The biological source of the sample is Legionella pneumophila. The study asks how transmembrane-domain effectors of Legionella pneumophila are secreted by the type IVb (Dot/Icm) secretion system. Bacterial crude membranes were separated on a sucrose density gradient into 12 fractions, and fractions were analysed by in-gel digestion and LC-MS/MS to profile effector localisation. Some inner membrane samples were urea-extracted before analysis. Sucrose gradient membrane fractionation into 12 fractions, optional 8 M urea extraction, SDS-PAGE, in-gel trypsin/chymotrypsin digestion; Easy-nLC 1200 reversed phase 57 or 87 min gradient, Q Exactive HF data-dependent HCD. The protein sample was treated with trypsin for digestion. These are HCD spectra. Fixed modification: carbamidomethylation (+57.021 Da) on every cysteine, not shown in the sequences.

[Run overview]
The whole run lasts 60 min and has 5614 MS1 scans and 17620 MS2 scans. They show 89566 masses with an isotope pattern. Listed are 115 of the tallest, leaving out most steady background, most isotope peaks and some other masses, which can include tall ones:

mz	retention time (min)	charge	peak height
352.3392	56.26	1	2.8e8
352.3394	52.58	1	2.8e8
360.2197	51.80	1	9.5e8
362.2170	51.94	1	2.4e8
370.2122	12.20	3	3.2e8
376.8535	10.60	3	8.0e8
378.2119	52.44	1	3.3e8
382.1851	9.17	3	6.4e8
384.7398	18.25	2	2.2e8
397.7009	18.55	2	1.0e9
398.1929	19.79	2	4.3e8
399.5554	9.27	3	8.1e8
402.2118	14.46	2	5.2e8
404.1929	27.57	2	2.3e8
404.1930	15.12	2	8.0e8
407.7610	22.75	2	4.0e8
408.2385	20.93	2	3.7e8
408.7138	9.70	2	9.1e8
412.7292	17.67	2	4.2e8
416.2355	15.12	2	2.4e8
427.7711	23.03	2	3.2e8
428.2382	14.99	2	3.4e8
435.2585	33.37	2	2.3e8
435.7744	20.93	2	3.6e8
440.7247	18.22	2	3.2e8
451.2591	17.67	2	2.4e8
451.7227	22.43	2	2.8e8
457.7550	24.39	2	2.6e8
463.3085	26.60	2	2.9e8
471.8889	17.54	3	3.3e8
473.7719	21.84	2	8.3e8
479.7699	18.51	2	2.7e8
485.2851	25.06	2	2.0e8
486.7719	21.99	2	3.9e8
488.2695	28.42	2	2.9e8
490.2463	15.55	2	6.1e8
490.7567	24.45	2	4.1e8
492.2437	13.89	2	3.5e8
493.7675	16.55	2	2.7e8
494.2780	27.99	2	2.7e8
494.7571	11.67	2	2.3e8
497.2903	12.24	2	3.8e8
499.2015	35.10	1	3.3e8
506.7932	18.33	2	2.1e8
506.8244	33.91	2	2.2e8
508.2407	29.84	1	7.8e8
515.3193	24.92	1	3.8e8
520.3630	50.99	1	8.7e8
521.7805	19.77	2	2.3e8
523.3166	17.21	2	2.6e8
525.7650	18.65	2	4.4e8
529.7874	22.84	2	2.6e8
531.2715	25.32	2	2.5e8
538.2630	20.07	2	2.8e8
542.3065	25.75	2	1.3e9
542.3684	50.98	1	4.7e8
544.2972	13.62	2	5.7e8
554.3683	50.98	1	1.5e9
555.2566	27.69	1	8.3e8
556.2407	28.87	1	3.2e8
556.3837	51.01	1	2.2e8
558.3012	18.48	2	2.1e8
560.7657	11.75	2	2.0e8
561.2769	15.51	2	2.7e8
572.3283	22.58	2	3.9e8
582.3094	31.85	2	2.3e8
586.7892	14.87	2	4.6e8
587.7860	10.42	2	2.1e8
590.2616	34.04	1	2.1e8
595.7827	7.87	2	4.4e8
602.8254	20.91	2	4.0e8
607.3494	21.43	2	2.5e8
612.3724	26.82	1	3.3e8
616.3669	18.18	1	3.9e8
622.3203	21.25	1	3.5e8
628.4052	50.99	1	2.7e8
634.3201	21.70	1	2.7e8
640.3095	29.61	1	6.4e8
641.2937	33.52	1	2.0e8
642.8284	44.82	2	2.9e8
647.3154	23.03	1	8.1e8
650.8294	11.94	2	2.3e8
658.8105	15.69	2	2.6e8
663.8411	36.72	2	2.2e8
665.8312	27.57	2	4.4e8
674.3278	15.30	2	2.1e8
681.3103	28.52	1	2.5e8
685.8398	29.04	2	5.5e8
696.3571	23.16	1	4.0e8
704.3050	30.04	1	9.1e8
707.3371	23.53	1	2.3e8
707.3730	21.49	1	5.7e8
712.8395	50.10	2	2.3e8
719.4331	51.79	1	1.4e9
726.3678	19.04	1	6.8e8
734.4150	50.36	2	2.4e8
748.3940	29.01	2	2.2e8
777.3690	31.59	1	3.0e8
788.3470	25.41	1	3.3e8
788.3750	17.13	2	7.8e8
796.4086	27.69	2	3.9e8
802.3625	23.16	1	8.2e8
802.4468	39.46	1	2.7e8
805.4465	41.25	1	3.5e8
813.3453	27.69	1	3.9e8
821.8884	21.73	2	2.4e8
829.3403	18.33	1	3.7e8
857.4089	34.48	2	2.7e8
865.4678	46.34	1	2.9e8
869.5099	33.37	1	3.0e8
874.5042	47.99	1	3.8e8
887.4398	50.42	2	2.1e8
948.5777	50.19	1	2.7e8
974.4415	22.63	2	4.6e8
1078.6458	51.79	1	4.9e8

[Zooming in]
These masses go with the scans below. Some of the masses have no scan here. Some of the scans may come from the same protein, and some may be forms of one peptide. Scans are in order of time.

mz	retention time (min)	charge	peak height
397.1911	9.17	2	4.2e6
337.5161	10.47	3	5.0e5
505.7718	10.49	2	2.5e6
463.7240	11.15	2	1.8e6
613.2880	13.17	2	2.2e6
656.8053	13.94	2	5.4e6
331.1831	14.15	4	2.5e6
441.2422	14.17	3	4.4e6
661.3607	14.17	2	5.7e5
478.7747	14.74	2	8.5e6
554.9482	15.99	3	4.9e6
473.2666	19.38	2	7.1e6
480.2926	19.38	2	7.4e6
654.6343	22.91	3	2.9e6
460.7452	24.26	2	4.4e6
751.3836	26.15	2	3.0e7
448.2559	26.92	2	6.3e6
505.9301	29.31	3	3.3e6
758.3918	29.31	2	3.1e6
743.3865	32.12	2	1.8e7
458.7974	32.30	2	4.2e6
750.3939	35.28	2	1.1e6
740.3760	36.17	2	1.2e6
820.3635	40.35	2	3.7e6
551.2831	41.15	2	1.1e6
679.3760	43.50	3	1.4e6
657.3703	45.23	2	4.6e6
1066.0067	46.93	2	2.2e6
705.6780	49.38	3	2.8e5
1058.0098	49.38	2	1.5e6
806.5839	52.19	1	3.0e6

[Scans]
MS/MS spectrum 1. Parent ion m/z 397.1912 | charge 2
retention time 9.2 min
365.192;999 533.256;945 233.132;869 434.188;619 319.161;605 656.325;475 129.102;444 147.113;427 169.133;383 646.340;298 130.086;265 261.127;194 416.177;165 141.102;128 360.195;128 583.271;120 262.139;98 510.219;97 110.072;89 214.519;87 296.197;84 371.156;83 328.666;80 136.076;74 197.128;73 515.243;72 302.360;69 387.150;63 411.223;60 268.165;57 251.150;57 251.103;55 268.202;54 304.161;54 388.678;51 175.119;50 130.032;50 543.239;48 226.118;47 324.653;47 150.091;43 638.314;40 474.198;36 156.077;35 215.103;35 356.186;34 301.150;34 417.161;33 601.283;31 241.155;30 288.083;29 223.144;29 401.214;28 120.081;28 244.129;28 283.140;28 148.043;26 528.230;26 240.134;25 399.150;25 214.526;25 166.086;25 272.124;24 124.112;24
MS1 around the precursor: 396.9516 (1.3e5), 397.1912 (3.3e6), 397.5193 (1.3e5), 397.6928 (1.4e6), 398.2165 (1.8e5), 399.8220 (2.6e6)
Likeliest peptide: M[Oxidation]LVDGDK 99%
Protein: Large ribosomal subunit protein bL21 (rplU, Q5ZS68)
Fragment annotation: 365.19 (precursor-CH4SO++); 533.26 (y5); 233.13 (a2); 434.19 (y4); 319.16 (y3); 129.10 (y1-H2O); 147.11 (y1); 646.34 (y6); 130.09 (y1-NH3); 261.13 (b2); 416.18 (y4-H2O); 360.20 (b3); 583.27 (b6-CH4SO); 262.14 (y2); 296.20 (b3-CH4SO); 197.13 (b2-CH4SO); 515.24 (y5-H2O); 387.15 (internal-VDGD); 411.22 (b4-CH4SO); 388.68 (precursor-NH3++); 215.10 (internal-VD); 301.15 (y3-H2O); 417.16 (y4-NH3); 288.08 (internal-DGD); 244.13 (y2-H2O); 272.12 (internal-VDG)

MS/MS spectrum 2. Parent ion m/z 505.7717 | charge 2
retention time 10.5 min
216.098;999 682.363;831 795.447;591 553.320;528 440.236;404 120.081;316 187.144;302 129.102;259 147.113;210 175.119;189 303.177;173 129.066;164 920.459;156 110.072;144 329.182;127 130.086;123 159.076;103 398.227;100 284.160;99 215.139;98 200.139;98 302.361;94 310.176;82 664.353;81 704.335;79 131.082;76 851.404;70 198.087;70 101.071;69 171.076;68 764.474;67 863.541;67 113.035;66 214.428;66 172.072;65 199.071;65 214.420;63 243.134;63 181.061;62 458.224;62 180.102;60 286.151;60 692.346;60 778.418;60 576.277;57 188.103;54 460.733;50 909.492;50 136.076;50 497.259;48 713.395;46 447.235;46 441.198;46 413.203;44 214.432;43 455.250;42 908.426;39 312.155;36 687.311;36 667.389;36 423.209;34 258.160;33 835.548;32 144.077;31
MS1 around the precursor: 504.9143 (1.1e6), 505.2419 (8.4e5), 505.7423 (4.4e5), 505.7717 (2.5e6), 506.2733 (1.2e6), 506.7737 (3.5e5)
Likeliest peptide: TNIELHQR 99%
Protein: Biotin carboxylase (accC, A0A2S6F5U7)
Fragment annotation: 216.10 (b2); 682.36 (y5); 795.45 (y6); 553.32 (y4); 440.24 (y3); 175.12 (y1); 303.18 (y2); 110.07 (immonium H); 329.18 (b3); 398.23 (y6++); 215.14 (internal-IE-CO); 664.35 (y5-H2O); 198.09 (b2-H2O); 101.07 (immonium Q); 199.07 (b2-NH3); 243.13 (internal-IE); 458.22 (b4); 286.15 (y2-NH3); 778.42 (y6-NH3); 188.10 (a2); 909.49 (y7); 497.26 (precursor-NH3++); 441.20 (b4-NH3); 455.25 (y7++); 312.16 (b3-NH3); 423.21 (y3-NH3)

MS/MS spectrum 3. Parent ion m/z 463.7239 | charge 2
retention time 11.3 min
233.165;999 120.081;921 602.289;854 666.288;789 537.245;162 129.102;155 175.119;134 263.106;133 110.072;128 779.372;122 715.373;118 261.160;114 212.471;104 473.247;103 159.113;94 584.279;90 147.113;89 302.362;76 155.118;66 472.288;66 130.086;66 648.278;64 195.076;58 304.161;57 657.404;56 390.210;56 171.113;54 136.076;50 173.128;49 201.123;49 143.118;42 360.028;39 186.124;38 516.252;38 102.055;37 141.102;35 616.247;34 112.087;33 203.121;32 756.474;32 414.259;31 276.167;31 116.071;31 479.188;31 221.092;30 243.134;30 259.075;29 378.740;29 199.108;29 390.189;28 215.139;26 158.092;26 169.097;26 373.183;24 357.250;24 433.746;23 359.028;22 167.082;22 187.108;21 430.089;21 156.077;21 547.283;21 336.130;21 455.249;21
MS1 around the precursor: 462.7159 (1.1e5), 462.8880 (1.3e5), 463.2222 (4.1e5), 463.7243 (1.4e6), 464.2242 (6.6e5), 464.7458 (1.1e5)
Likeliest peptide: FIEM[Oxidation]NTR 99%
Protein: Biotin carboxylase (accC, A0A2S6F5U7)
Fragment annotation: 233.17 (a2); 120.08 (immonium F); 602.29 (y5-CH4SO); 666.29 (y5); 175.12 (y1); 779.37 (y6); 715.37 (y6-CH4SO); 261.16 (b2); 473.25 (y4-CH4SO); 648.28 (y5-H2O); 102.06 (immonium E); 112.09 (immonium R-NH3); 276.17 (y2); 243.13 (internal-IE); 390.19 (y6++); 215.14 (internal-IE-CO); 158.09 (y1-NH3); 373.18 (y3-NH3)

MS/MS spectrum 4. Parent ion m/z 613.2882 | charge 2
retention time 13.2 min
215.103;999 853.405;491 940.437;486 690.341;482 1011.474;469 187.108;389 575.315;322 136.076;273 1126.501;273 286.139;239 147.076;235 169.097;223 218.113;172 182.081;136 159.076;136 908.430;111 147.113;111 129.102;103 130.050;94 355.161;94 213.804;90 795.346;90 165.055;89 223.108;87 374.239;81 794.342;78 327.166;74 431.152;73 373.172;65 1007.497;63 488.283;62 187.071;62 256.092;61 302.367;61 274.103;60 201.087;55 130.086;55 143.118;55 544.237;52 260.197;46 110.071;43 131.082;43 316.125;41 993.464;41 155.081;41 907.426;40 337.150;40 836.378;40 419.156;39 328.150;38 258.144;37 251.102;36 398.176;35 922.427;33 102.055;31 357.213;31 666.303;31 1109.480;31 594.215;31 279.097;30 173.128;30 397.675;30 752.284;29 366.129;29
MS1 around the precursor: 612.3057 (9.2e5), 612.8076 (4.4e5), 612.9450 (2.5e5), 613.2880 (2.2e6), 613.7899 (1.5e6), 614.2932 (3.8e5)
Likeliest peptide: VDASYDSNNIK 99%
Protein: DNA gyrase subunit B (gyrB, A0A378K0N5)
Fragment annotation: 215.10 (b2); 853.41 (y7); 940.44 (y8); 690.34 (y6); 1011.47 (y9); 187.11 (a2); 575.32 (y5); 136.08 (immonium Y); 1126.50 (y10); 286.14 (b3); 159.08 (internal-AS); 147.11 (y1); 129.10 (y1-H2O); 355.16 (b4-H2O); 223.11 (internal-SY-CO); 374.24 (y3); 431.15 (internal-DSNN); 373.17 (b4); 488.28 (y4); 187.07 (internal-DA); 256.09 (internal-DAS-H2O); 274.10 (internal-DAS); 130.09 (y1-NH3); 260.20 (y2); 131.08 (internal-AS-CO); 316.13 (internal-SNN); 993.46 (y9-H2O); 836.38 (y7-NH3); 258.14 (a3); 251.10 (internal-SY); 922.43 (y8-H2O); 357.21 (y3-NH3); 1109.48 (y10-NH3); 279.10 (internal-YD); 366.13 (internal-SYD)

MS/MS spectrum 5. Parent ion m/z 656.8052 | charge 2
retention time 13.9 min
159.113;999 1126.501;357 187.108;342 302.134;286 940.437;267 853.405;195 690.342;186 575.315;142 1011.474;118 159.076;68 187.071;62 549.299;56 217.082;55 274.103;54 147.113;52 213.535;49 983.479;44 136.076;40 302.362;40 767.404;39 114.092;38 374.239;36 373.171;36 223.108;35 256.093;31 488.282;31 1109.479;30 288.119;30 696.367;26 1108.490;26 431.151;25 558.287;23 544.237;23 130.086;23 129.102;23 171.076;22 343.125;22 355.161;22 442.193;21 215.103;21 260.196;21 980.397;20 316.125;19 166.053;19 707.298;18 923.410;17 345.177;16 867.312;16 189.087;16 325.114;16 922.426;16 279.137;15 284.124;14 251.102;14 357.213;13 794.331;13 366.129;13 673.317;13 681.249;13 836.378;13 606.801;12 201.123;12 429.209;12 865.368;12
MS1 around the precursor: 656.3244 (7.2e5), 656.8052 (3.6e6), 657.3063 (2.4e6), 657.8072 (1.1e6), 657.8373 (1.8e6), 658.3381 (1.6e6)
Compared with scan 4, the neutral mass is about 87.03 Da heavier. Shared peaks include scan 4's y3, y4, y5, y6, y7, y8, y9 and y10. Moved by the same mass: scan 4's b2 to 302.13 (b3 here), b3 to 373.17 (b4 here).
Likeliest peptide: SVDASYDSNNIK 99%
Protein: DNA gyrase subunit B (gyrB, A0A378K0N5)
Fragment annotation: 159.11 (a2); 1126.50 (y10); 187.11 (b2); 302.13 (b3); 940.44 (y8); 853.41 (y7); 690.34 (y6); 575.32 (y5); 1011.47 (y9); 159.08 (internal-AS); 187.07 (internal-DA); 274.10 (internal-DAS); 147.11 (y1); 136.08 (immonium Y); 374.24 (y3); 373.17 (b4); 223.11 (internal-SY-CO); 256.09 (internal-DAS-H2O); 488.28 (y4); 1109.48 (y10-NH3); 1108.49 (y10-H2O); 431.15 (internal-DSNN); 558.29 (y5-NH3); 130.09 (y1-NH3); 129.10 (y1-H2O); 355.16 (b4-H2O); 442.19 (b5-H2O); 215.10 (internal-VD); 260.20 (y2); 316.13 (internal-SNN); 923.41 (y8-NH3); 345.18 (a4); 922.43 (y8-H2O); 284.12 (b3-H2O); 251.10 (internal-SY); 357.21 (y3-NH3); 366.13 (internal-SYD); 673.32 (y6-NH3); 836.38 (y7-NH3); 429.21 (internal-SNNI)

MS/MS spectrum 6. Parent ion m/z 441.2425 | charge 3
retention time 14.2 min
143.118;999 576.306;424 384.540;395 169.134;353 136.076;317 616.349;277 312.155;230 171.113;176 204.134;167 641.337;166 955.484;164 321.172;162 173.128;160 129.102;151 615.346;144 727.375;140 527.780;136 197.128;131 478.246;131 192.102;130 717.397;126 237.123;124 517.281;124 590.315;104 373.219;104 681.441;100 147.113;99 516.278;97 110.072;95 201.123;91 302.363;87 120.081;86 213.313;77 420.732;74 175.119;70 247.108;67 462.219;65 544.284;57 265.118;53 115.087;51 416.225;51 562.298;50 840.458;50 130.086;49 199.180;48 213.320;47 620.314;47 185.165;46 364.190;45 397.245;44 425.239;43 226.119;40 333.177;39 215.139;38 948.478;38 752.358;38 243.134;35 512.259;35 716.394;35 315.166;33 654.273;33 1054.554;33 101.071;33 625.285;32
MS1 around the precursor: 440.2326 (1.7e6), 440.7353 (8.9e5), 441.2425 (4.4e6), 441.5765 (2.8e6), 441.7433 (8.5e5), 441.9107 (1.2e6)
Likeliest peptide: GIPVDIHKEEGK 99%
Protein: DNA gyrase subunit B (gyrB, A0A378K0N5)
Fragment annotation: 143.12 (a2); 576.31 (y10++); 384.54 (y10+++); 312.16 (internal-PVD); 171.11 (b2); 204.13 (y2); 955.48 (y8); 129.10 (y1-H2O); 727.38 (y6); 527.78 (y9++); 478.25 (y8++); 590.32 (y5); 147.11 (y1); 110.07 (immonium H); 420.73 (y7++); 462.22 (y4); 562.30 (internal-PVDIH); 840.46 (y7); 130.09 (y1-NH3); 364.19 (y6++); 425.24 (internal-IPVD); 333.18 (y3); 315.17 (y3-H2O); 1054.55 (y9)

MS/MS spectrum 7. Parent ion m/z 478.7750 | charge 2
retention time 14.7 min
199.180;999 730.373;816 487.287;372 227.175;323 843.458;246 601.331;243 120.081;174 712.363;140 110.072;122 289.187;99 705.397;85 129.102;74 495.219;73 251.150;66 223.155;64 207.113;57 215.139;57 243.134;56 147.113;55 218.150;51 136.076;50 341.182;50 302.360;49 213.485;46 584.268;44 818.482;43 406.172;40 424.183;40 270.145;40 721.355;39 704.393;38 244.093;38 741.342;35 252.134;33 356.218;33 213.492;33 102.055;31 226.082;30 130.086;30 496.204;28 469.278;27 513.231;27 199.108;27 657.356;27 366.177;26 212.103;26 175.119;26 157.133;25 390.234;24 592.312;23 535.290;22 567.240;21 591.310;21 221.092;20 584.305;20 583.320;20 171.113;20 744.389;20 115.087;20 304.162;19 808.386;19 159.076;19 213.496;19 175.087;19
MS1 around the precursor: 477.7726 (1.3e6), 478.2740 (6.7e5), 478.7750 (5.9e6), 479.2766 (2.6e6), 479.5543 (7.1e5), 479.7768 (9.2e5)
Likeliest peptide: LLENPTAAK 99%
Protein: DNA gyrase subunit B (gyrB, A0A378K0N5)
Fragment annotation: 199.18 (a2); 730.37 (y7); 487.29 (y5); 227.18 (b2); 843.46 (y8); 601.33 (y6); 712.36 (y7-H2O); 289.19 (y3); 129.10 (y1-H2O); 215.14 (internal-LE-CO); 243.13 (internal-LE); 147.11 (y1); 218.15 (y2); 341.18 (internal-PTAA); 270.15 (internal-PTA); 244.09 (internal-EN); 252.13 (internal-PTA-H2O); 356.22 (b3); 102.06 (immonium E); 226.08 (internal-EN-H2O); 130.09 (y1-NH3); 469.28 (y5-H2O); 199.11 (internal-PT); 212.10 (internal-NP); 390.23 (y4); 584.31 (y6-NH3); 583.32 (y6-H2O); 171.11 (internal-PT-CO)

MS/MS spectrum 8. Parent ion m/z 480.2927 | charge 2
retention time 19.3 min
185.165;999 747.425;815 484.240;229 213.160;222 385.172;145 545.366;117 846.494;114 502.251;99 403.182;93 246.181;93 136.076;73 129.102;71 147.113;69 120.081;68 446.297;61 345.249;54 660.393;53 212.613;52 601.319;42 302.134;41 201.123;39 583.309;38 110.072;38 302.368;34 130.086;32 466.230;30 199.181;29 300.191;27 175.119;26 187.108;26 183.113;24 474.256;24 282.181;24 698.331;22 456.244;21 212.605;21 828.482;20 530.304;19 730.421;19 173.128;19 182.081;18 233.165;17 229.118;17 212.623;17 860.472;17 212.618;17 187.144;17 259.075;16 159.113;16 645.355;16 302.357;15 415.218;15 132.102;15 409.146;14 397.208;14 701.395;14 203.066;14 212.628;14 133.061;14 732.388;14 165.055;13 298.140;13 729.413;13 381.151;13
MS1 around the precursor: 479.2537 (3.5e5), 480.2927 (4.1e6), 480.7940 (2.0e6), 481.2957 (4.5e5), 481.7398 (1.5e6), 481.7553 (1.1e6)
Likeliest peptide: LVSDVTVVK 99%
Protein: Cation:proton antiporter (I8Y58_001687, A0AAN5KU91)
Fragment annotation: 185.17 (a2); 747.43 (y7); 213.16 (b2); 545.37 (y5); 846.49 (y8); 403.18 (internal-SDVT); 246.18 (y2); 129.10 (y1-H2O); 147.11 (y1); 446.30 (y4); 345.25 (y3); 660.39 (y6); 302.13 (internal-VSD); 201.12 (internal-VT); 130.09 (y1-NH3); 300.19 (b3); 187.11 (internal-VS); 183.11 (internal-VT-H2O); 282.18 (b3-H2O); 828.48 (y8-H2O); 173.13 (internal-VT-CO); 159.11 (internal-VS-CO); 415.22 (b4); 397.21 (b4-H2O); 203.07 (internal-SD); 729.41 (y7-H2O)

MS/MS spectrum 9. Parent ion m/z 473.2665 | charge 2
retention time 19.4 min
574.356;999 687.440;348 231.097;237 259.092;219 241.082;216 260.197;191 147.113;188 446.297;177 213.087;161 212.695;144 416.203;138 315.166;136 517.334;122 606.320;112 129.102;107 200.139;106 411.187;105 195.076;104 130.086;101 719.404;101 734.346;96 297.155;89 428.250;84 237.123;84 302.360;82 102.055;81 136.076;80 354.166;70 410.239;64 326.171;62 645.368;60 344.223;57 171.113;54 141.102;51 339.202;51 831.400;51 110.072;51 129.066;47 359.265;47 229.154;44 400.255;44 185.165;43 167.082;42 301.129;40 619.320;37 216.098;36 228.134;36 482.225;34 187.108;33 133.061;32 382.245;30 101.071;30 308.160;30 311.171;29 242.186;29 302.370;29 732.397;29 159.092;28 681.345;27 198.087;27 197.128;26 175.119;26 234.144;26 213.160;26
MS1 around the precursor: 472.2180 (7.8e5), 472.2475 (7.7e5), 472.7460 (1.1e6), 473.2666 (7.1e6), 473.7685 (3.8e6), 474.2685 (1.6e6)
Likeliest peptide: EEIGASVIK 99%
Protein: Biotin carboxylase (accC, A0A2S6F5U7)
Fragment annotation: 574.36 (y6); 687.44 (y7); 231.10 (a2); 259.09 (b2); 241.08 (b2-H2O); 260.20 (y2); 147.11 (y1); 446.30 (y4); 315.17 (internal-GASV); 517.33 (y5); 129.10 (y1-H2O); 411.19 (b4-H2O); 130.09 (y1-NH3); 102.06 (a1); 354.17 (b3-H2O); 344.22 (y7++); 171.11 (internal-IG); 129.07 (internal-GA); 359.27 (y3); 185.17 (internal-VI-CO); 216.10 (internal-GAS); 482.23 (b5-H2O); 187.11 (internal-SV); 101.07 (internal-GA-CO); 242.19 (y2-H2O); 198.09 (internal-GAS-H2O); 213.16 (internal-VI)

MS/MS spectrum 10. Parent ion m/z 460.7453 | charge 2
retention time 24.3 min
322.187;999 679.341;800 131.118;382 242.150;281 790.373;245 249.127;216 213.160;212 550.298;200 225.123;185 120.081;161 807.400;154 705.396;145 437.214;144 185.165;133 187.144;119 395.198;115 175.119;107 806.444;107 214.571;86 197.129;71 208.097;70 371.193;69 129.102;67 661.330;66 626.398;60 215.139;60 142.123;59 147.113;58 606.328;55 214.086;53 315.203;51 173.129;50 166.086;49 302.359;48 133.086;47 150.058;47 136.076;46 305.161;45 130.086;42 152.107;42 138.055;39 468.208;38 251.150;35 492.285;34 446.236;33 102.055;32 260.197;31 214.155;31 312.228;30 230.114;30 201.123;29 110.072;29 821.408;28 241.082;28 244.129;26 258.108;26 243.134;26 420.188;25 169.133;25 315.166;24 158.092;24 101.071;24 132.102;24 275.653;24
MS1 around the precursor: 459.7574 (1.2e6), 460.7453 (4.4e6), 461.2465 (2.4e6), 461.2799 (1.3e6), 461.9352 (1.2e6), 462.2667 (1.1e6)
Likeliest peptide: QLEDLFR 25%; LQEDLFR 5%
Two adjacent residues could be the other way round.
Protein: Nucleotide-binding protein lpg1167 (lpg1167, Q5ZWB8) (or a close relative), if the peptide is right
Fragment annotation (best match): 322.19 (y2); 679.34 (y5); 242.15 (b2); 550.30 (y4); 225.12 (b2-NH3); 120.08 (immonium F); 175.12 (y1); 371.19 (b3); 661.33 (y5-H2O); 215.14 (internal-LE-CO); 305.16 (y2-NH3); 468.21 (b4-H2O); 102.06 (immonium E); 214.16 (a2); 243.13 (internal-LE); 158.09 (y1-NH3); 101.07 (a1); 275.65 (y4++)

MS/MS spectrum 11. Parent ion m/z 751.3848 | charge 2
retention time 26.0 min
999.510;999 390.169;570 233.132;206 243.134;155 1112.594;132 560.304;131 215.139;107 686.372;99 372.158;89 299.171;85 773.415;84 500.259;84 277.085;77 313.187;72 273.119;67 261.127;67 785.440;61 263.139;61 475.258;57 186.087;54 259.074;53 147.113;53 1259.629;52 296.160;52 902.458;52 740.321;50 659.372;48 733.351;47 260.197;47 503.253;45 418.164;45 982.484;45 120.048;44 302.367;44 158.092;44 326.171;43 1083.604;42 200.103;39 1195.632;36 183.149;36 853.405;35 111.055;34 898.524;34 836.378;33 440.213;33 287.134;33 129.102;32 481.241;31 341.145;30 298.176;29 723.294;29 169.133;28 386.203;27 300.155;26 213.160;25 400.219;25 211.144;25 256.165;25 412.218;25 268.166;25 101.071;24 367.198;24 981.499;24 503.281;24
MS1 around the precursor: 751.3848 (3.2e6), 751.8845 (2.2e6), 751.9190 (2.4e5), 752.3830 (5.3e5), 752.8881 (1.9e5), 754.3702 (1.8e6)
Likeliest peptide: IEM[Oxidation]LPENVGNEIK 99%
Protein: Large ribosomal subunit protein bL21 (rplU, Q5ZS68)
Fragment annotation: 999.51 (y9); 390.17 (b3); 233.13 (internal-M[Oxidation]L-CO); 243.13 (b2); 1112.59 (y10); 560.30 (y5); 215.14 (a2); 372.16 (b3-H2O); 773.42 (y7); 500.26 (y9++); 277.09 (internal-EM[Oxidation]); 261.13 (internal-M[Oxidation]L); 475.26 (a4); 259.07 (internal-EM[Oxidation]-H2O); 147.11 (y1); 1259.63 (y11); 902.46 (y8); 659.37 (y6); 260.20 (y2); 503.25 (b4); 982.48 (y9-NH3); 326.17 (b3-CH4SO); 1195.63 (y11-CH4SO); 183.15 (internal-LP-CO); 440.21 (internal-PENV); 129.10 (y1-H2O); 341.15 (internal-PEN); 211.14 (internal-LP); 981.50 (y9-H2O); 503.28 (y4)

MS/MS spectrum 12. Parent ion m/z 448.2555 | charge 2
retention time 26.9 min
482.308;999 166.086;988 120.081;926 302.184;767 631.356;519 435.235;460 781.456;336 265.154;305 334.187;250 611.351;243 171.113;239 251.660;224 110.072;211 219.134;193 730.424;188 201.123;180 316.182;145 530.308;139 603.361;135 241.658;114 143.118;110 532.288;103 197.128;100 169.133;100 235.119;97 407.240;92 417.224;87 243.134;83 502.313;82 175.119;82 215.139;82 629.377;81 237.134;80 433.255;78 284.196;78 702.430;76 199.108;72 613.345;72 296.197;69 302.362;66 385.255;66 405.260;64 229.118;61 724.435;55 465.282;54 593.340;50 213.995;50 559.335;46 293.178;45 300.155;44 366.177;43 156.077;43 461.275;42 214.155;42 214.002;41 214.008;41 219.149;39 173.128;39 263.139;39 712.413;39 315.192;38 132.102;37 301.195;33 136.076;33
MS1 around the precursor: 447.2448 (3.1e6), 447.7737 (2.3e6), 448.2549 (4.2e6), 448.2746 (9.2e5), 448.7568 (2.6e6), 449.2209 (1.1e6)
Likeliest peptide: TPVHPVVF 95%
Protein: DNA gyrase subunit B (gyrB, A0A378K0N5)
Fragment annotation: 166.09 (y1); 120.08 (immonium F); 631.36 (b6); 435.24 (b4); 265.15 (y2); 334.19 (internal-PVH); 171.11 (a2); 110.07 (immonium H); 730.42 (b7); 316.18 (b6++); 530.31 (internal-PVHPV); 603.36 (a6); 532.29 (b5); 197.13 (internal-PV); 169.13 (internal-PV-CO); 235.12 (internal-HP); 407.24 (a4); 417.22 (b4-H2O); 629.38 (internal-PVHPVV); 237.13 (internal-VH); 433.26 (internal-VHPV); 702.43 (a7); 199.11 (b2); 613.35 (b6-H2O); 296.20 (internal-PVV); 461.28 (y4); 712.41 (b7-H2O)

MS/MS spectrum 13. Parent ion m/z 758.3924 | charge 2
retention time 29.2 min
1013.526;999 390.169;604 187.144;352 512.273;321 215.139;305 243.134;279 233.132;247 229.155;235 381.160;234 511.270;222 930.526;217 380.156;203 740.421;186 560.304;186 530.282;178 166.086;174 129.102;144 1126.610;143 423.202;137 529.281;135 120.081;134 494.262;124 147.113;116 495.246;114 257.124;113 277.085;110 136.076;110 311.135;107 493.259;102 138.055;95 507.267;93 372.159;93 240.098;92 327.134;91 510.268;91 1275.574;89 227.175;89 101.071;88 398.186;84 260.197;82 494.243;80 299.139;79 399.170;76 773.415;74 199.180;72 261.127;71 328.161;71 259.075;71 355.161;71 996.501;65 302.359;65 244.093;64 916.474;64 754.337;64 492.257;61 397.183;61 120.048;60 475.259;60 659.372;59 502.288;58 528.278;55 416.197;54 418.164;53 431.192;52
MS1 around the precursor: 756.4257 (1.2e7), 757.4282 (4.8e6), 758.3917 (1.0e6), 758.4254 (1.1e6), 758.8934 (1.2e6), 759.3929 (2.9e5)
Against scan 11, this peptide measures about 14.02 Da heavier. Shared peaks include that scan's b2, b3, y1, y2, y5, y6 and y7. Moved by the same mass, divided by the ion's charge: scan 11's y8 to 916.47, y9 to 1013.53, y9++ to 507.27, y10 to 1126.61.
Likeliest peptide: IEM[Oxidation]LPE[Methyl]NVGNEIK 90%
Protein: Large ribosomal subunit protein bL21 (rplU, Q5ZS68)
Fragment annotation: 1013.53 (y9); 390.17 (b3); 215.14 (a2); 243.13 (b2); 560.30 (y5); 129.10 (y1-H2O); 1126.61 (y10); 147.11 (y1); 507.27 (y9++); 372.16 (b3-H2O); 260.20 (y2); 773.42 (y7); 355.16 (internal-PE[Methyl]N); 996.50 (y9-NH3); 916.47 (y8); 659.37 (y6)

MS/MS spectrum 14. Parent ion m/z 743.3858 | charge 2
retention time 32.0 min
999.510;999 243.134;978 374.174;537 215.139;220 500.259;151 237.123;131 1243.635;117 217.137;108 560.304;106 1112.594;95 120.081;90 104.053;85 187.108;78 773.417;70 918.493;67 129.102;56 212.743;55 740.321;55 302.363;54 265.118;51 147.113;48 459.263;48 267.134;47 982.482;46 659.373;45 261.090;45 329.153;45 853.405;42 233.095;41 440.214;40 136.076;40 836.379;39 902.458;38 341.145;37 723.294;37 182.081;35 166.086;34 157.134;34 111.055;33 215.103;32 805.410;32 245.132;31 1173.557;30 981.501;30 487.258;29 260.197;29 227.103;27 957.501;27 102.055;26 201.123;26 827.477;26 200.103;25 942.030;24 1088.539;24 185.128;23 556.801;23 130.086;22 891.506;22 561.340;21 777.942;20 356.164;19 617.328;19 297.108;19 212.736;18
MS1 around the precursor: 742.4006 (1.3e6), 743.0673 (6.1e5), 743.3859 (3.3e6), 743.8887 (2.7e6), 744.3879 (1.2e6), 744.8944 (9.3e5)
Compared with scan 11, the neutral mass is about 16.00 Da lighter. The peaks in common include scan 11's y2, y5, y6, y7, y8, y9, y9++ and y10. Moved by the same mass: that scan's b3 to 374.17, b4 to 487.26, y11 to 1243.64.
Likeliest peptide: IEMLPENVGNEIK 99%
Protein: Large ribosomal subunit protein bL21 (rplU, Q5ZS68)
Fragment annotation: 999.51 (y9); 243.13 (b2); 374.17 (b3); 215.14 (a2); 500.26 (y9++); 1243.64 (y11); 217.14 (internal-ML-CO); 560.30 (y5); 1112.59 (y10); 104.05 (immonium M); 773.42 (y7); 129.10 (y1-H2O); 147.11 (y1); 459.26 (a4); 982.48 (y9-NH3); 659.37 (y6); 261.09 (internal-EM); 233.10 (internal-EM-CO); 440.21 (internal-PENV); 902.46 (y8); 341.15 (internal-PEN); 245.13 (internal-ML); 981.50 (y9-H2O); 487.26 (b4); 260.20 (y2); 227.10 (internal-PE); 102.06 (immonium E); 556.80 (y10++); 130.09 (y1-NH3); 356.16 (b3-H2O)

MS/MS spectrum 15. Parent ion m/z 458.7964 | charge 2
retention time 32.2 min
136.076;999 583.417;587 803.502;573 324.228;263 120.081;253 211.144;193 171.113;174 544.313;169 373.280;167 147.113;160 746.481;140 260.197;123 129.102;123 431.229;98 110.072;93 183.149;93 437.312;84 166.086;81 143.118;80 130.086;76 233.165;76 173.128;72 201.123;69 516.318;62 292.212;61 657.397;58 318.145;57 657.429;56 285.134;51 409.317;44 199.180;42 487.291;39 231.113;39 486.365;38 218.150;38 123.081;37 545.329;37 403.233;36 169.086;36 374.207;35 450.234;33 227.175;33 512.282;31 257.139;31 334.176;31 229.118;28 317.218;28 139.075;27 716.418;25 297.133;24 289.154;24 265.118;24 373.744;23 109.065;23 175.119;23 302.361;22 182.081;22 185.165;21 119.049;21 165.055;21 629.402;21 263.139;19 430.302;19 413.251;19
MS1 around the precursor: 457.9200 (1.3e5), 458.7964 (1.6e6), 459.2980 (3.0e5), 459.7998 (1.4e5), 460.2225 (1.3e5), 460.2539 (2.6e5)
Likeliest peptide: IGYPIIIK 99%
Protein: Biotin carboxylase (accC, A0A2S6F5U7)
Fragment annotation: 136.08 (immonium Y); 583.42 (y5); 803.50 (y7); 324.23 (internal-PII); 211.14 (internal-PI); 171.11 (b2); 544.31 (b5); 373.28 (y3); 147.11 (y1); 746.48 (y6); 260.20 (y2); 129.10 (y1-H2O); 431.23 (b4); 183.15 (internal-PI-CO); 437.31 (internal-PIII); 143.12 (a2); 130.09 (y1-NH3); 516.32 (a5); 292.21 (y5++); 657.40 (b6); 318.15 (internal-GYP); 199.18 (internal-II-CO); 487.29 (internal-YPII); 486.37 (y4); 403.23 (a4); 374.21 (internal-YPI); 227.18 (internal-II); 334.18 (b3); 373.74 (y6++); 629.40 (a6)

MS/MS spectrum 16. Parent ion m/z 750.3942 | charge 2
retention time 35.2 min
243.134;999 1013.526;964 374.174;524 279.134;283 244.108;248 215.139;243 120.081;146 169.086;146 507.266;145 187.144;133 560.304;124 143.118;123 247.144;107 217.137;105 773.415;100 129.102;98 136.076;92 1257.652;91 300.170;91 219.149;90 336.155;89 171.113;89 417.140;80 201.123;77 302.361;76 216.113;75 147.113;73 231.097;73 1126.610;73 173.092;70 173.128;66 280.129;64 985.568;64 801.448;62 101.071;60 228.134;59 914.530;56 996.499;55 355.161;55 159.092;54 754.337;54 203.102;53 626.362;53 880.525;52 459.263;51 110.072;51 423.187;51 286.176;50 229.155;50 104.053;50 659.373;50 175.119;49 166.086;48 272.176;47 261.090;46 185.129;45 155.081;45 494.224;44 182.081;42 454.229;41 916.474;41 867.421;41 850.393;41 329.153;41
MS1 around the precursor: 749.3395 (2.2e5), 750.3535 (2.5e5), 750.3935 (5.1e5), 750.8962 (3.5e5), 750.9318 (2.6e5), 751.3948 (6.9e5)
Relative to scan 14, this peptide measures about 14.02 Da heavier. Recurring here: scan 14's b2, b3, y1, y5, y6 and y7. Shifted by that mass, divided by the ion's charge: scan 14's y8 to 916.47, y9 to 1013.53, y9++ to 507.27, y10 to 1126.61, y11 to 1257.65.
Likeliest peptide: IEMLPE[Methyl]NVGNEIK 90%
Protein: Large ribosomal subunit protein bL21 (rplU, Q5ZS68)
Fragment annotation: 243.13 (b2); 1013.53 (y9); 374.17 (b3); 215.14 (a2); 507.27 (y9++); 560.30 (y5); 773.42 (y7); 129.10 (y1-H2O); 1257.65 (y11); 147.11 (y1); 1126.61 (y10); 996.50 (y9-NH3); 355.16 (internal-PE[Methyl]N); 104.05 (immonium M); 659.37 (y6); 261.09 (internal-EM); 454.23 (internal-PE[Methyl]NV); 916.47 (y8)

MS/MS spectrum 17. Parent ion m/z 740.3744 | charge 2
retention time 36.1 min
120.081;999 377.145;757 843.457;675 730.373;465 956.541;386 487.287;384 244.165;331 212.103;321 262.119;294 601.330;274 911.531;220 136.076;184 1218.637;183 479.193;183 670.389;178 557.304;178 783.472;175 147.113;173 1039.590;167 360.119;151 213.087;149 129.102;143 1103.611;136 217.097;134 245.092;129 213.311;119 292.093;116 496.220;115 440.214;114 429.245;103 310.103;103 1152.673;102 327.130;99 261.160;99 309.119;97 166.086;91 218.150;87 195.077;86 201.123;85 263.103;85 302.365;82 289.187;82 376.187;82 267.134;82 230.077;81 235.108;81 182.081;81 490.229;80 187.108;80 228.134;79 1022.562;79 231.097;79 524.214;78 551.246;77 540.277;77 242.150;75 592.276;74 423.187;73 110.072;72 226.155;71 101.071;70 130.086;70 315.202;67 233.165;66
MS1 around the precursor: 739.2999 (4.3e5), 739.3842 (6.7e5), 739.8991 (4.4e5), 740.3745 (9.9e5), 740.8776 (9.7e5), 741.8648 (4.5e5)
Against scan 7, the neutral mass is about 523.20 Da heavier. The peaks in common include scan 7's y1, y2, y3, y5, y6, y7 and y8.
Likeliest peptide: FNDFLLENPTAAK 90%
Protein: DNA gyrase subunit B (gyrB, A0A378K0N5)
Fragment annotation: 120.08 (immonium F); 377.15 (b3); 843.46 (y8); 730.37 (y7); 956.54 (y9); 487.29 (y5); 212.10 (internal-NP); 262.12 (b2); 601.33 (y6); 1218.64 (y11); 147.11 (y1); 360.12 (b3-NH3); 129.10 (y1-H2O); 1103.61 (y10); 245.09 (b2-NH3); 496.22 (a4); 261.16 (internal-FL); 218.15 (y2); 201.12 (y2-NH3); 263.10 (internal-DF); 289.19 (y3); 376.19 (internal-DFL); 230.08 (internal-ND); 235.11 (internal-DF-CO); 490.23 (internal-NDFL); 524.21 (b4); 130.09 (y1-NH3); 233.17 (internal-FL-CO)

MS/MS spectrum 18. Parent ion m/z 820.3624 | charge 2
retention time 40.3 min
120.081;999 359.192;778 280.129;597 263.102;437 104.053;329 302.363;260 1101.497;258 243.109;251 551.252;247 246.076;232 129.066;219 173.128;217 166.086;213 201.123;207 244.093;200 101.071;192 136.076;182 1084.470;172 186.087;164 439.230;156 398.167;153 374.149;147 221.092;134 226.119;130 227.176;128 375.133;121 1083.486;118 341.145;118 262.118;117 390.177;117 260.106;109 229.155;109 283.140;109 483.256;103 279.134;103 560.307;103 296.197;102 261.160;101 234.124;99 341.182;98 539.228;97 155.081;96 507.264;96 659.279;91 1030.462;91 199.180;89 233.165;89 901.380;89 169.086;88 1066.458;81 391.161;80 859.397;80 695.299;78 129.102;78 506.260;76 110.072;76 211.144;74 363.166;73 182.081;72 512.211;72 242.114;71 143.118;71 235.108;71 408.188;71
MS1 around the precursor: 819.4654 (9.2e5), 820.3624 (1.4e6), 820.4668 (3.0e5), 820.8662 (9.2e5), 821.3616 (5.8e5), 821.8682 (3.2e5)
Likeliest peptide: unassigned

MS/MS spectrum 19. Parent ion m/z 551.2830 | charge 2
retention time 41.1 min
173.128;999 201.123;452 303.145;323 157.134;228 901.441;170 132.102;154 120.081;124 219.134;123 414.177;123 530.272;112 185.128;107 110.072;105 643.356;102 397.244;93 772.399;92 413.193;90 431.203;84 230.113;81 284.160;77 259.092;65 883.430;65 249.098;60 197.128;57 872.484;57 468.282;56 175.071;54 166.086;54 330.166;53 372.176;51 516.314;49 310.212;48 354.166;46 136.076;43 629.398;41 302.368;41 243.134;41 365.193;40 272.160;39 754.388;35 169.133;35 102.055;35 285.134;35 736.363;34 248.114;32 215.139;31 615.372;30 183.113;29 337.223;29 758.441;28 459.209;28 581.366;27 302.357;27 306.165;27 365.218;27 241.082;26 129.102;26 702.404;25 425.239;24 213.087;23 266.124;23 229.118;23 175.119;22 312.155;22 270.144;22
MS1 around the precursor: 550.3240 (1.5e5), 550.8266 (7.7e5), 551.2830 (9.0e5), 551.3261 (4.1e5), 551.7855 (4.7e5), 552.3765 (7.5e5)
Likeliest peptide: SLEELVQHF 99%
Protein: DNA gyrase subunit B (gyrB, A0A378K0N5)
Fragment annotation: 173.13 (a2); 201.12 (b2); 303.15 (y2); 901.44 (y7); 120.08 (immonium F); 414.18 (y3-NH3); 530.27 (y4); 110.07 (immonium H); 643.36 (y5); 772.40 (y6); 413.19 (y3-H2O); 431.20 (y3); 259.09 (internal-EE); 883.43 (y7-H2O); 166.09 (y1); 330.17 (b3); 372.18 (internal-LEE); 354.17 (internal-LEE-H2O); 243.13 (internal-LE); 365.19 (internal-VQH); 754.39 (y6-H2O); 102.06 (immonium E); 285.13 (y2-H2O); 215.14 (internal-LE-CO); 183.11 (b2-H2O); 459.21 (b4); 241.08 (internal-EE-H2O); 266.12 (internal-QH); 312.16 (b3-H2O)

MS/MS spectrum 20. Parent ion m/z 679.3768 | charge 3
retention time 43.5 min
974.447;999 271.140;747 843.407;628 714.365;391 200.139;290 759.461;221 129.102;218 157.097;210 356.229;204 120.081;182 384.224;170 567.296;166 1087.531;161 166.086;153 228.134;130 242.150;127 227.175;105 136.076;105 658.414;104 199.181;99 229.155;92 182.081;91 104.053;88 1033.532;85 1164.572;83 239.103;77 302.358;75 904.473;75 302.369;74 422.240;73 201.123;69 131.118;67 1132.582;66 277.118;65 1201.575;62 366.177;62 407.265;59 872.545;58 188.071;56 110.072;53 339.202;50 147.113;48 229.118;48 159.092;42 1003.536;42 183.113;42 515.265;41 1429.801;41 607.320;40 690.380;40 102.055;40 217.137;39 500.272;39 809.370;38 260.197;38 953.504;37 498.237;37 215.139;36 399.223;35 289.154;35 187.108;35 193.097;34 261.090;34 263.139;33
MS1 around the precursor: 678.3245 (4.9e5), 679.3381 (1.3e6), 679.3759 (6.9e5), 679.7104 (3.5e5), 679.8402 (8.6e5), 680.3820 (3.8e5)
Likeliest peptide: IQVEHPVTEMITGIDLIK 90%
Protein: Biotin carboxylase (accC, A0A2S6F5U7)
Fragment annotation: 759.46 (y7); 129.10 (y1-H2O); 242.15 (b2); 658.41 (y6); 104.05 (immonium M); 1033.53 (b9); 1164.57 (b10); 872.55 (y8); 110.07 (immonium H); 147.11 (y1); 1429.80 (y13); 607.32 (b5); 102.06 (immonium E); 260.20 (y2); 953.50 (y17-NH3++)

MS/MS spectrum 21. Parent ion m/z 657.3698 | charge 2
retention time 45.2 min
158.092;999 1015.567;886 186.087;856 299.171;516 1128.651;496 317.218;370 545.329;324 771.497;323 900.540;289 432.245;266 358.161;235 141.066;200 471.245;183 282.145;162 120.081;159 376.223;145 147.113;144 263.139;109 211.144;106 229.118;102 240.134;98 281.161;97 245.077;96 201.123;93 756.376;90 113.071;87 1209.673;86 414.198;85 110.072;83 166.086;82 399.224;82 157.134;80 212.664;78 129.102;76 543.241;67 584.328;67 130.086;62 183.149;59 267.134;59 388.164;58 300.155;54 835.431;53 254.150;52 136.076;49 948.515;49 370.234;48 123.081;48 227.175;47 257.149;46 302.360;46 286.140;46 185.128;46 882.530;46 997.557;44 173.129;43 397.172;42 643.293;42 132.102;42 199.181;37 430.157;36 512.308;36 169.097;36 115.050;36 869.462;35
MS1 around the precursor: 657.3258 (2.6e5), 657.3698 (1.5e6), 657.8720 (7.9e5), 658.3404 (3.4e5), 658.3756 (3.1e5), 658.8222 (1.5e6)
Likeliest peptide: NALDEIIIDGIK 99%
Protein: Biotin carboxylase (accC, A0A2S6F5U7)
Fragment annotation: 158.09 (a2); 1015.57 (y9); 186.09 (b2); 299.17 (b3); 1128.65 (y10); 317.22 (y3); 545.33 (y5); 771.50 (y7); 900.54 (y8); 432.25 (y4); 358.16 (internal-LDE); 471.25 (internal-LDEI); 282.15 (b3-NH3); 147.11 (y1); 229.12 (internal-LD); 281.16 (b3-H2O); 245.08 (internal-DE); 201.12 (internal-LD-CO); 414.20 (b4); 399.22 (internal-IIDG); 157.13 (internal-AL-CO); 129.10 (y1-H2O); 543.24 (b5); 130.09 (y1-NH3); 300.16 (internal-ALD); 227.18 (internal-II); 286.14 (internal-IDG); 185.13 (internal-AL); 882.53 (y8-H2O); 997.56 (y9-H2O); 397.17 (b4-NH3); 199.18 (internal-II-CO)

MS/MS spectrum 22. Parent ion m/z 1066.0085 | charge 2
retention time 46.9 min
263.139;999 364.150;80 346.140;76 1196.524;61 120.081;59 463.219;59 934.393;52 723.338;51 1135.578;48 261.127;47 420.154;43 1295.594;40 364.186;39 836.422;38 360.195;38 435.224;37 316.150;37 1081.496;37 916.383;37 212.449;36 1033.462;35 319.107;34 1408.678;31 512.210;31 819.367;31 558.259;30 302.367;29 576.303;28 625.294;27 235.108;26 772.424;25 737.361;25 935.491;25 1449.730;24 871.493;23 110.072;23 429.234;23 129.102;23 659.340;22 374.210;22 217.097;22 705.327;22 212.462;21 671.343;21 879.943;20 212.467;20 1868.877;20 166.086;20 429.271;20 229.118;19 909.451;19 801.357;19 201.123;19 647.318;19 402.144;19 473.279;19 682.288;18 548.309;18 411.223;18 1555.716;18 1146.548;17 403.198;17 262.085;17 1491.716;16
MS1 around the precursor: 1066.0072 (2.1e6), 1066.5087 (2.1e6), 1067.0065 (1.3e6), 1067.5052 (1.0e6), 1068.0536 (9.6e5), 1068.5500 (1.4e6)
Likeliest peptide: FSEVLM[Oxidation]LVDGDKVTCGTPF 99%
Protein: Large ribosomal subunit protein bL21 (rplU, Q5ZS68)
Fragment annotation: 263.14 (y2); 364.15 (b3); 346.14 (b3-H2O); 1196.52 (y11); 120.08 (immonium F); 463.22 (b4); 723.34 (b6); 261.13 (internal-LM[Oxidation]); 420.15 (internal-TCGT); 1295.59 (y12); 364.19 (y3); 836.42 (b7); 360.20 (internal-VLM[Oxidation]); 435.22 (a4); 316.15 (internal-SEV); 1081.50 (y10); 319.11 (internal-TCG); 1408.68 (y13); 576.30 (b5); 235.11 (b2); 772.42 (b7-CH4SO); 935.49 (b8); 1449.73 (b13); 871.49 (b8-CH4SO); 429.23 (internal-SEVL); 659.34 (b6-CH4SO); 374.21 (internal-LM[Oxidation]L); 217.10 (b2-H2O); 705.33 (b6-H2O); 1868.88 (b17); 166.09 (y1); 229.12 (internal-EV); 909.45 (y8); 201.12 (internal-VT); 473.28 (internal-VLM[Oxidation]L); 682.29 (y6); 548.31 (a5); 1555.72 (y14); 403.20 (y4-H2O); 262.09 (internal-TC); 1491.72 (y14-CH4SO)

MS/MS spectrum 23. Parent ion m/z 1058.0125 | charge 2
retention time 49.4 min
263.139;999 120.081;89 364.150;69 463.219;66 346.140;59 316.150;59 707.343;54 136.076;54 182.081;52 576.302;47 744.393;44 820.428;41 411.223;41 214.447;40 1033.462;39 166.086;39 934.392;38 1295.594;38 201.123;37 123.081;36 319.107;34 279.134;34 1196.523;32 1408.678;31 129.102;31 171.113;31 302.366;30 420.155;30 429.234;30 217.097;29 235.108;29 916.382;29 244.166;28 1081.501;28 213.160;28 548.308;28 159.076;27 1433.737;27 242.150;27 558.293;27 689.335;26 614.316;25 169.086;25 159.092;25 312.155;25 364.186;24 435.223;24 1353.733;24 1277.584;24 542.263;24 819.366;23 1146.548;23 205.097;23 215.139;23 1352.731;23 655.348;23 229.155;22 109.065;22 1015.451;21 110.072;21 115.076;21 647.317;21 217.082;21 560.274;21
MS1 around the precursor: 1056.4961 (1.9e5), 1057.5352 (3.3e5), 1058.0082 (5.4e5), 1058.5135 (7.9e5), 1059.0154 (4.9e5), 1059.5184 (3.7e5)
Compared with scan 22, this peptide measures about 15.99 Da lighter. The peaks in common include scan 22's b5, y1, y2, y3, y10, y11, y12 and y13. Moved by the same mass: scan 22's b6 to 707.34, b7 to 820.43, b13 to 1433.74.
Likeliest peptide: FSEVLMLVDGDKVTCGTPF 99%
Protein: Large ribosomal subunit protein bL21 (rplU, Q5ZS68)
Fragment annotation: 263.14 (y2); 120.08 (immonium F); 364.15 (b3); 463.22 (b4); 346.14 (b3-H2O); 316.15 (internal-SEV); 707.34 (b6); 576.30 (b5); 820.43 (b7); 166.09 (y1); 1295.59 (y12); 201.12 (internal-VT); 319.11 (internal-TCG); 1196.52 (y11); 1408.68 (y13); 420.16 (internal-TCGT); 429.23 (internal-SEVL); 217.10 (b2-H2O); 235.11 (b2); 1081.50 (y10); 213.16 (internal-VL); 548.31 (a5); 159.08 (internal-GT); 1433.74 (b13); 558.29 (b5-H2O); 689.34 (b6-H2O); 364.19 (y3); 435.22 (a4); 1277.58 (y12-H2O); 217.08 (internal-SE)

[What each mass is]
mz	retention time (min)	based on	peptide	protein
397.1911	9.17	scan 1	M[Oxidation]LVDGDK	rplU
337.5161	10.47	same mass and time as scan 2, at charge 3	TNIELHQR	accC
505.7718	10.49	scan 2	TNIELHQR	accC
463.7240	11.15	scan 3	FIEM[Oxidation]NTR	accC
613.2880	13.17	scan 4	VDASYDSNNIK	gyrB
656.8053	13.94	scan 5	SVDASYDSNNIK	gyrB
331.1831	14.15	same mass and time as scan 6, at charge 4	GIPVDIHKEEGK	gyrB
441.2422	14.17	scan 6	GIPVDIHKEEGK	gyrB
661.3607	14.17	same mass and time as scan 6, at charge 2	GIPVDIHKEEGK	gyrB
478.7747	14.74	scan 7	LLENPTAAK	gyrB
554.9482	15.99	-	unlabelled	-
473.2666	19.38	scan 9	EEIGASVIK	accC
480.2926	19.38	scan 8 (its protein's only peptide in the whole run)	LVSDVTVVK	Cation:proton antiporter (A0AAN5KU91) (rests on one peptide)
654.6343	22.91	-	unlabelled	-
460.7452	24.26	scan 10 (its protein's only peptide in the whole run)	QLEDLFR (only a guess)	lpg1167 (or a close relative), if the peptide is right (rests on one peptide)
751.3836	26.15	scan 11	IEM[Oxidation]LPENVGNEIK	rplU
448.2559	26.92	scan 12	TPVHPVVF	gyrB
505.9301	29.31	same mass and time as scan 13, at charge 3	IEM[Oxidation]LPE[Methyl]NVGNEIK	rplU
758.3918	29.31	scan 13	IEM[Oxidation]LPE[Methyl]NVGNEIK	rplU
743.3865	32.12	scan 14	IEMLPENVGNEIK	rplU
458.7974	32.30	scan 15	IGYPIIIK	accC
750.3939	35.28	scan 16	IEMLPE[Methyl]NVGNEIK	rplU
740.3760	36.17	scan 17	FNDFLLENPTAAK	gyrB
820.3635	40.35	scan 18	unlabelled	-
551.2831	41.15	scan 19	SLEELVQHF	gyrB
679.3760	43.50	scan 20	IQVEHPVTEMITGIDLIK	accC
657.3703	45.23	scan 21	NALDEIIIDGIK	accC
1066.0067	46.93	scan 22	FSEVLM[Oxidation]LVDGDKVTCGTPF	rplU
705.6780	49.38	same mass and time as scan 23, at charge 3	FSEVLMLVDGDKVTCGTPF	rplU
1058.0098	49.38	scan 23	FSEVLMLVDGDKVTCGTPF	rplU
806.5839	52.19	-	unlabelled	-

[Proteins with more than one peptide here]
- Scans 1, 11, 13, 14, 16, 22 and 23: 3 peptides of Large ribosomal subunit protein bL21 (rplU, Q5ZS68). These scans cover residues 22-53 of its 103 residues.
- Scans 2, 3, 9, 15, 20 and 21: 6 peptides of Biotin carboxylase (accC, A0A2S6F5U7). These scans cover residues 152-159, 254-262, 286-310 and 404-423 of its 447 residues.
- Scans 4, 5, 6, 7, 12, 17 and 19: 7 peptides of DNA gyrase subunit B (gyrB, A0A378K0N5). These scans cover residues 2-13, 79-90, 235-242, 358-370 and 580-588 of its 805 residues.